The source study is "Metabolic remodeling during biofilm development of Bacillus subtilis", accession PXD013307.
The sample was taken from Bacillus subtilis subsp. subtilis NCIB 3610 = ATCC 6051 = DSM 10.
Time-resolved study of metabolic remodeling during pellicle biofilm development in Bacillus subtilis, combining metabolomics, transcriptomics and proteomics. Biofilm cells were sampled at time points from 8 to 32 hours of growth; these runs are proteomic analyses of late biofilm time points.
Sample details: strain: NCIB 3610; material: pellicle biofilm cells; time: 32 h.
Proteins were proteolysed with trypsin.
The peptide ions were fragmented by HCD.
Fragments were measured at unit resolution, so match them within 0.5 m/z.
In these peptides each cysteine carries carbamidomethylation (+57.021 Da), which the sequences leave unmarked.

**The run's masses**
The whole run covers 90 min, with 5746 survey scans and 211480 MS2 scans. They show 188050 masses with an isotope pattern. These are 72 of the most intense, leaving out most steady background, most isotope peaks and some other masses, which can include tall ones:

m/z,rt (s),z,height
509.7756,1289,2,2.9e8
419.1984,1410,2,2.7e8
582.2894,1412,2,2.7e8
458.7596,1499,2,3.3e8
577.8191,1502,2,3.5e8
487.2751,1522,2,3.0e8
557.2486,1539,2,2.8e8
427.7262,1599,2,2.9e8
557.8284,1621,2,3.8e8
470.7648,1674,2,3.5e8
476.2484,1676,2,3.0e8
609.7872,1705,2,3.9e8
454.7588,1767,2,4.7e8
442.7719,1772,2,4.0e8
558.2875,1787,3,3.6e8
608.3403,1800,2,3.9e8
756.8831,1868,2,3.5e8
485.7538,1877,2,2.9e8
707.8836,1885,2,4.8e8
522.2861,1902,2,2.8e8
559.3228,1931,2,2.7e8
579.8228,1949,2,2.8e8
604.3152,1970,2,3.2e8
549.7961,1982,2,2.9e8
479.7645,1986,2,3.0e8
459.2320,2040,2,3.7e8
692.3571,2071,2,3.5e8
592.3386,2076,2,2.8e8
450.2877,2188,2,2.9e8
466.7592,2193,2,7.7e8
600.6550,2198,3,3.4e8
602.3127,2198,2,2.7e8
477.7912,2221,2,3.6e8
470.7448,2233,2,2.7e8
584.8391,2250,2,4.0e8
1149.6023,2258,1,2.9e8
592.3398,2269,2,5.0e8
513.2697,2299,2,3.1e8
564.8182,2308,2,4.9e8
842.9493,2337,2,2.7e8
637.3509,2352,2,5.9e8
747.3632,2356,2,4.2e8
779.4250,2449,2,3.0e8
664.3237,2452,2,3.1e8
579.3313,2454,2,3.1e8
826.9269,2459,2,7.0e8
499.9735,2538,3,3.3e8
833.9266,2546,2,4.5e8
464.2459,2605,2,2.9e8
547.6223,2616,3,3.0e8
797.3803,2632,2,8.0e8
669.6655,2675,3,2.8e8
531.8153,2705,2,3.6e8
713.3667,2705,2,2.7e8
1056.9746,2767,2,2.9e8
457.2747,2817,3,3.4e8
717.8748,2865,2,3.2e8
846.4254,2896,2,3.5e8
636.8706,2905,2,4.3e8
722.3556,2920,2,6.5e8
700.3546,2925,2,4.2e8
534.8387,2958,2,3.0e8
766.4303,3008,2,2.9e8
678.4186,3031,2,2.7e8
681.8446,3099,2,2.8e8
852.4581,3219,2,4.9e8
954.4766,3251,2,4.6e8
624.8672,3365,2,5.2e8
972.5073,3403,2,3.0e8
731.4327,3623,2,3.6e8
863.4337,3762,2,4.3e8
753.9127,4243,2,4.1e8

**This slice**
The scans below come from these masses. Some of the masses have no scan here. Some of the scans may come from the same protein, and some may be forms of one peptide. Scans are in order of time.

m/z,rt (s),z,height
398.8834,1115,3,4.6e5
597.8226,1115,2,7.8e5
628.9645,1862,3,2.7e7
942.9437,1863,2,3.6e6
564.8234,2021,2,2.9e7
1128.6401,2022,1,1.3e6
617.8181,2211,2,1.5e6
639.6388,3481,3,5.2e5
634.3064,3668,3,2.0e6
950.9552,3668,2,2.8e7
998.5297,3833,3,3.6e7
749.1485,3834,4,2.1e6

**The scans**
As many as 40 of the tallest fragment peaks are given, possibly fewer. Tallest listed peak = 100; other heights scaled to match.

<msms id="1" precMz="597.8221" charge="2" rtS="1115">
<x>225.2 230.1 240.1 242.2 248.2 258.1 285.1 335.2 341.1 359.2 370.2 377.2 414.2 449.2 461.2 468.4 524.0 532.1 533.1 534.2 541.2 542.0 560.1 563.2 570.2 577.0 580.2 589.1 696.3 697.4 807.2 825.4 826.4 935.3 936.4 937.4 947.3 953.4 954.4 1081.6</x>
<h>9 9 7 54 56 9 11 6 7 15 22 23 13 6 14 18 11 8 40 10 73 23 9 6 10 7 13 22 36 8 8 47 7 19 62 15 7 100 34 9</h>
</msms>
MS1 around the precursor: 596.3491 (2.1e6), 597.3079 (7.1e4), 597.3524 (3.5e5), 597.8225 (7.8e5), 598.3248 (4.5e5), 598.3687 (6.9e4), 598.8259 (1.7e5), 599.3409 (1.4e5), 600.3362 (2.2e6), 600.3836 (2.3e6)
What each peak is:
953.4  y_8
541.2  y_9^2
936.4  y_8-NH3
248.2  y_2
242.2  b_2
825.4  y_7
533.1  y_5
696.3  y_6
954.4  y_8 M+1
377.2  y_3
589.1  precursor-H2O^2
370.2  b_3
468.4  y_8-H2O^2
359.2  y_3-H2O
937.4  y_8-NH3 M+1
534.2  y_5 M+1
225.2  b_2-NH3
230.1  y_2-H2O
1081.6  y_9
697.4  y_6 M+1
807.2  y_7-H2O
947.3  b_8
826.4  y_7 M+1
Sequence: IKQEYGVETK
P(correct): 0.90

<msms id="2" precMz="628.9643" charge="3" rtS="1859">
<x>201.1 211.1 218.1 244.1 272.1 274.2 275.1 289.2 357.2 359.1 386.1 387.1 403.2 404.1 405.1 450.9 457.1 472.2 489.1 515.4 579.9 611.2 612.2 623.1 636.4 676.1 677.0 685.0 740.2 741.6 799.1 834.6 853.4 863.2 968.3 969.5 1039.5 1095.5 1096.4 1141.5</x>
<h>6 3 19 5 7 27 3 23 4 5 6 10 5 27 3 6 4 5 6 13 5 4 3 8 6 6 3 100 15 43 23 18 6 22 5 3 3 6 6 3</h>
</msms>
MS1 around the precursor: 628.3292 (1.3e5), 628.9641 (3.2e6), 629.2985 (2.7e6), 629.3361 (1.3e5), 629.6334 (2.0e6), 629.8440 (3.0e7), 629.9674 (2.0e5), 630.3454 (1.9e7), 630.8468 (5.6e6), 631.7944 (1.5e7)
What each peak is:
685.0  y_11^2
741.6  y_12^2
404.1  b_4
274.2  y_2
799.1  y_13^2
289.2  b_3
863.2  y_15^2
218.1  b_2
834.6  y_14^2
515.4  y_8^2 or y_4-NH3
387.1  y_9^3 or b_4-NH3
623.1  precursor-H2O^3
636.4  y_10^2
579.9  y_9^2
403.2  y_3
457.1  y_11^3
405.1  b_4 M+1
1141.5  b_10
Sequence: CGADIPIEERDPEEVR
P(correct): 0.99
From: Methylthioribose-1-phosphate isomerase (mtnA, O31662)

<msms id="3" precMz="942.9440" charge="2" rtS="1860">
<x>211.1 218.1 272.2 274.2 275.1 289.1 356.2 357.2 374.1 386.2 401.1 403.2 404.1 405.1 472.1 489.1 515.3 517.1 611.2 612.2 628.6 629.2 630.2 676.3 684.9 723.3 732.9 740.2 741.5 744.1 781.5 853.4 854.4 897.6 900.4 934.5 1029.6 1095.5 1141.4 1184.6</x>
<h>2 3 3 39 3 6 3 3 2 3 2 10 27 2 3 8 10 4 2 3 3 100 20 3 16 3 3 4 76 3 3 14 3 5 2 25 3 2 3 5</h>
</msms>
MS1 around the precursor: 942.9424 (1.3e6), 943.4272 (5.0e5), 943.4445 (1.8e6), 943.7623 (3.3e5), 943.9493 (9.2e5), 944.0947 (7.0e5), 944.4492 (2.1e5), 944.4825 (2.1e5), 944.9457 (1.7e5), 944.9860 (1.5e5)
The same neutral mass as scan 2, at another charge and at about the same time. Shared peaks include that scan's b_2, b_3, b_4, y_2, y_3, y_11^2 and y_12^2.
What each peak is:
629.2  y_5
741.5  y_12^2
274.2  y_2
404.1  b_4
630.2  y_5 M+1
684.9  y_11^2
403.2  y_3
515.3  y_8^2 or y_4-NH3
489.1  a_5
289.1  b_3
517.1  b_5
1029.6  y_8
218.1  b_2
612.2  y_5-NH3
611.2  y_5-H2O
405.1  b_4 M+1
900.4  y_7
Sequence: CGADIPIEERDPEEVR
P(correct): 0.99
From: Methylthioribose-1-phosphate isomerase (mtnA, O31662)

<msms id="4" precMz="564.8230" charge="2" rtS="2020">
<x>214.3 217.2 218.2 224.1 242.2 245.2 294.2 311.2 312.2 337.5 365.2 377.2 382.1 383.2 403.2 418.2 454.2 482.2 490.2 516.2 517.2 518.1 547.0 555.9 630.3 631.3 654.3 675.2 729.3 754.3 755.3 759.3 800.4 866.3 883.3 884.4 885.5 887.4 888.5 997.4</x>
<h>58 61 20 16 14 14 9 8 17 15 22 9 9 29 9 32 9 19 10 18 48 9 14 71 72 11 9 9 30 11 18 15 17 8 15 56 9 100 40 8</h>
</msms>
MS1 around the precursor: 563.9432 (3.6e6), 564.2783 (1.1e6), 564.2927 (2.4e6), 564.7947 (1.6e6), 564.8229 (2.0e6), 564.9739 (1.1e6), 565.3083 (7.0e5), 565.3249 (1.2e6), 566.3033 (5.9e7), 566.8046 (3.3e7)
What each peak is:
887.4  y_9
630.3  y_6
555.9  precursor-H2O^2
214.3  a_2
517.2  y_5
888.5  y_9 M+1
418.2  y_4
729.3  y_7
383.2  b_4-NH3
365.2  y_7^2
482.2  b_5-NH3
312.2  b_3-NH3
800.4  y_8
224.1  b_2-H2O
242.2  b_2
631.3  y_6 M+1
382.1  b_4-H2O
518.1  y_5 M+1
311.2  b_3-H2O
Sequence: QISAVIVGADR
P(correct): 0.99
From: Methylthioribose-1-phosphate isomerase (mtnA, O31662)

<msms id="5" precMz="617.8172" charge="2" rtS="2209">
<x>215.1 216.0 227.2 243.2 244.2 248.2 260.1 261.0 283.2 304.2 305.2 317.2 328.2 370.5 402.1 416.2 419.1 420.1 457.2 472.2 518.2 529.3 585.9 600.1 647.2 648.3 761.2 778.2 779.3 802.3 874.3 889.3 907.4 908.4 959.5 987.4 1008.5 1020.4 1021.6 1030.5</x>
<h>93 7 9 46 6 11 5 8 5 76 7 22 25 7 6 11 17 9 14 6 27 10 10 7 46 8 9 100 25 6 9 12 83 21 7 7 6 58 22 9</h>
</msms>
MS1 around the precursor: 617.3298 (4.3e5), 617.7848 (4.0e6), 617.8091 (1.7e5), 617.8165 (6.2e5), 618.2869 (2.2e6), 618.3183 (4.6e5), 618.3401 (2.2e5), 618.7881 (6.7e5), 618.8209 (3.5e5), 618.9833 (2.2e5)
What each peak is:
778.2  y_6
215.1  b_2
907.4  y_7
1020.4  y_8
518.2  y_4
328.2  b_3
779.3  y_6 M+1
1021.6  y_8 M+1
908.4  y_7 M+1
457.2  b_4
889.3  y_7-H2O
761.2  y_6-NH3
Sequence: ITLEYD[Dehydrated]ENKK
P(correct): 0.35
From: Uncharacterized protein (J5227_19800, A0A8I1WK58), if the peptide is right

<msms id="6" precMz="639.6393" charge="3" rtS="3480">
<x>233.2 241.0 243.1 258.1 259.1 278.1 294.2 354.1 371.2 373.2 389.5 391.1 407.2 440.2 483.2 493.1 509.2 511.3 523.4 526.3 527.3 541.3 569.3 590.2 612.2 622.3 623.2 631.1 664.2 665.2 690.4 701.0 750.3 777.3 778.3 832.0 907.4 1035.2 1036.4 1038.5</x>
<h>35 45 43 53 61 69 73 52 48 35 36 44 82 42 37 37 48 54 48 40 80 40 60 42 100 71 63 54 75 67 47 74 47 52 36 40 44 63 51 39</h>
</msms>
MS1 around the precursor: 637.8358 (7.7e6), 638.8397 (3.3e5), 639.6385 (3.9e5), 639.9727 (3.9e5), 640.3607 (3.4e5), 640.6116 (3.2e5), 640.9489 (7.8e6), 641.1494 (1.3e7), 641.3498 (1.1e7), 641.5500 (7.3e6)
What each peak is:
407.2  y_3
664.2  y_5
294.2  y_2
777.3  y_6
750.3  y_12^2
590.2  b_6
Sequence: GIM[Oxidation]TGNYEEEIEQLFK
P(correct): 0.90
From: Methylthioribose-1-phosphate isomerase (mtnA, O31662)

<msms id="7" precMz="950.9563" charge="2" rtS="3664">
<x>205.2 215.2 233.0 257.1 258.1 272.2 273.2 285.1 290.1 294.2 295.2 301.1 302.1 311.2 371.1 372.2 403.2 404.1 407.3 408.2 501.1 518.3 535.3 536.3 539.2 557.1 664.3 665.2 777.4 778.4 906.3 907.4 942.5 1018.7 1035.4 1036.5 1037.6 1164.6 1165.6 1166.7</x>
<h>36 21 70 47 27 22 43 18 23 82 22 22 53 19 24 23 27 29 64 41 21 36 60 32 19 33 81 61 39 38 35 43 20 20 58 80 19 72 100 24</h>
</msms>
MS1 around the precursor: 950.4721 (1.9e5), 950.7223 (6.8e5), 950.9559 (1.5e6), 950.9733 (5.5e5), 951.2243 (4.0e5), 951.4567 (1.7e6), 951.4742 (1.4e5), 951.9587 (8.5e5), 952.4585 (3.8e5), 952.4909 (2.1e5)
Relative to scan 6, the neutral mass is about 16.00 Da lighter. Shared peaks include that scan's y_2, y_3, y_5 and y_6.
What each peak is:
294.2  y_2
664.3  y_5
1164.6  y_9
407.3  y_3
535.3  y_4
1035.4  y_8
302.1  b_3
777.4  y_6
518.3  y_8^2 or y_4-NH3
906.3  y_7
557.1  b_6-NH3
403.2  b_4
Sequence: GIMTGNYEEEIEQLFK
P(correct): 0.99
From: Methylthioribose-1-phosphate isomerase (mtnA, O31662)

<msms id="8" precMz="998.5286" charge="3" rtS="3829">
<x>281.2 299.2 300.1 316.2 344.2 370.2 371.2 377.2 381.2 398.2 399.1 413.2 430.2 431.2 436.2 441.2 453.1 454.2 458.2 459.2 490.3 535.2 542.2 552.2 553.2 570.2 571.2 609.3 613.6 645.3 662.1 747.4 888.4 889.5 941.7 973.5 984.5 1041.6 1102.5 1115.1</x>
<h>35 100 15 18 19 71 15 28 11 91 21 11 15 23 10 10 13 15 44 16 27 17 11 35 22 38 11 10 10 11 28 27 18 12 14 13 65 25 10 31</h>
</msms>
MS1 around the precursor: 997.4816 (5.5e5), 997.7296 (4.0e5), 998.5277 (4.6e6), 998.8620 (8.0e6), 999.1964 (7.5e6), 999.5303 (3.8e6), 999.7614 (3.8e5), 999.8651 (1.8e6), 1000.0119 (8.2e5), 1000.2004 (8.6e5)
What each peak is:
984.5  y_18^2
570.2  b_6
552.2  b_6-H2O
377.2  y_3
662.1  y_12^2
490.3  y_4
747.4  y_7
454.2  b_5-NH3
973.5  y_9
453.1  b_5-H2O
571.2  b_6 M+1
613.6  y_11^2
Sequence: TAPSNVPVFNPAFDITPHDLISGIITEK
P(correct): 0.90
From: Methylthioribose-1-phosphate isomerase (mtnA, O31662)

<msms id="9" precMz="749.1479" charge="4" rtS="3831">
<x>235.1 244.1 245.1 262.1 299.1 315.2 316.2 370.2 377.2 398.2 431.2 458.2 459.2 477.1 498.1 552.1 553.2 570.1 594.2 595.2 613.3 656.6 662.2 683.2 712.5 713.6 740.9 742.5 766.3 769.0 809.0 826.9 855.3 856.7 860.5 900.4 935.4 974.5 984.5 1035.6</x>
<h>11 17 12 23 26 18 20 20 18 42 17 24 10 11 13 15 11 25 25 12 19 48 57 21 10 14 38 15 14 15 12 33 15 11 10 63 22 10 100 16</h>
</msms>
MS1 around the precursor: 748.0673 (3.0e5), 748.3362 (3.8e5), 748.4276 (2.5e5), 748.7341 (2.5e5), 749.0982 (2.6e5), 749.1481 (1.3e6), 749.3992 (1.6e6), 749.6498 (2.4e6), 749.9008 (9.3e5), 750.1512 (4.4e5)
Same neutral mass as scan 8, at another charge and at about the same time. The peaks in common include scan 8's b_6, y_3, y_11^2 and y_12^2.
What each peak is:
900.4  y_16^2
662.2  y_12^2
656.6  y_18^3
826.9  y_15^2
570.1  b_6
935.4  y_17^2 or y_26-H2O^3
613.3  y_11^2
377.2  y_3
769.0  y_14^2
766.3  b_8
809.0  y_22^3
860.5  y_8
712.5  y_13^2
Sequence: TAPSNVPVFNPAFDITPHDLISGIITEK
P(correct): 0.90
From: Methylthioribose-1-phosphate isomerase (mtnA, O31662)

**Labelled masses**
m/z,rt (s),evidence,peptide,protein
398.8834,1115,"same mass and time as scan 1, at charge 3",IKQEYGVETK,-
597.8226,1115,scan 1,IKQEYGVETK,-
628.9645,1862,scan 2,CGADIPIEERDPEEVR,mtnA
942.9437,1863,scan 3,CGADIPIEERDPEEVR,mtnA
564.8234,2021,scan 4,QISAVIVGADR,mtnA
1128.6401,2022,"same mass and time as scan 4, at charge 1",QISAVIVGADR,mtnA
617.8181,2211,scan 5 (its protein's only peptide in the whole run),ITLEYD[Dehydrated]ENKK (only a guess),"Uncharacterized protein (A0A8I1WK58), if the peptide is right (rests on one peptide)"
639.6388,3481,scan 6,GIM[Oxidation]TGNYEEEIEQLFK,mtnA
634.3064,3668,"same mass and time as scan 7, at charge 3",GIMTGNYEEEIEQLFK,mtnA
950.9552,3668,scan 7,GIMTGNYEEEIEQLFK,mtnA
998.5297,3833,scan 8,TAPSNVPVFNPAFDITPHDLISGIITEK,mtnA
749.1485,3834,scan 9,TAPSNVPVFNPAFDITPHDLISGIITEK,mtnA

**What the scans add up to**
- Scans 2, 3, 4, 6, 7, 8 and 9: 4 peptides of Methylthioribose-1-phosphate isomerase (mtnA, O31662). These scans cover residues 231-241, 283-298 and 305-348 of its 353 residues.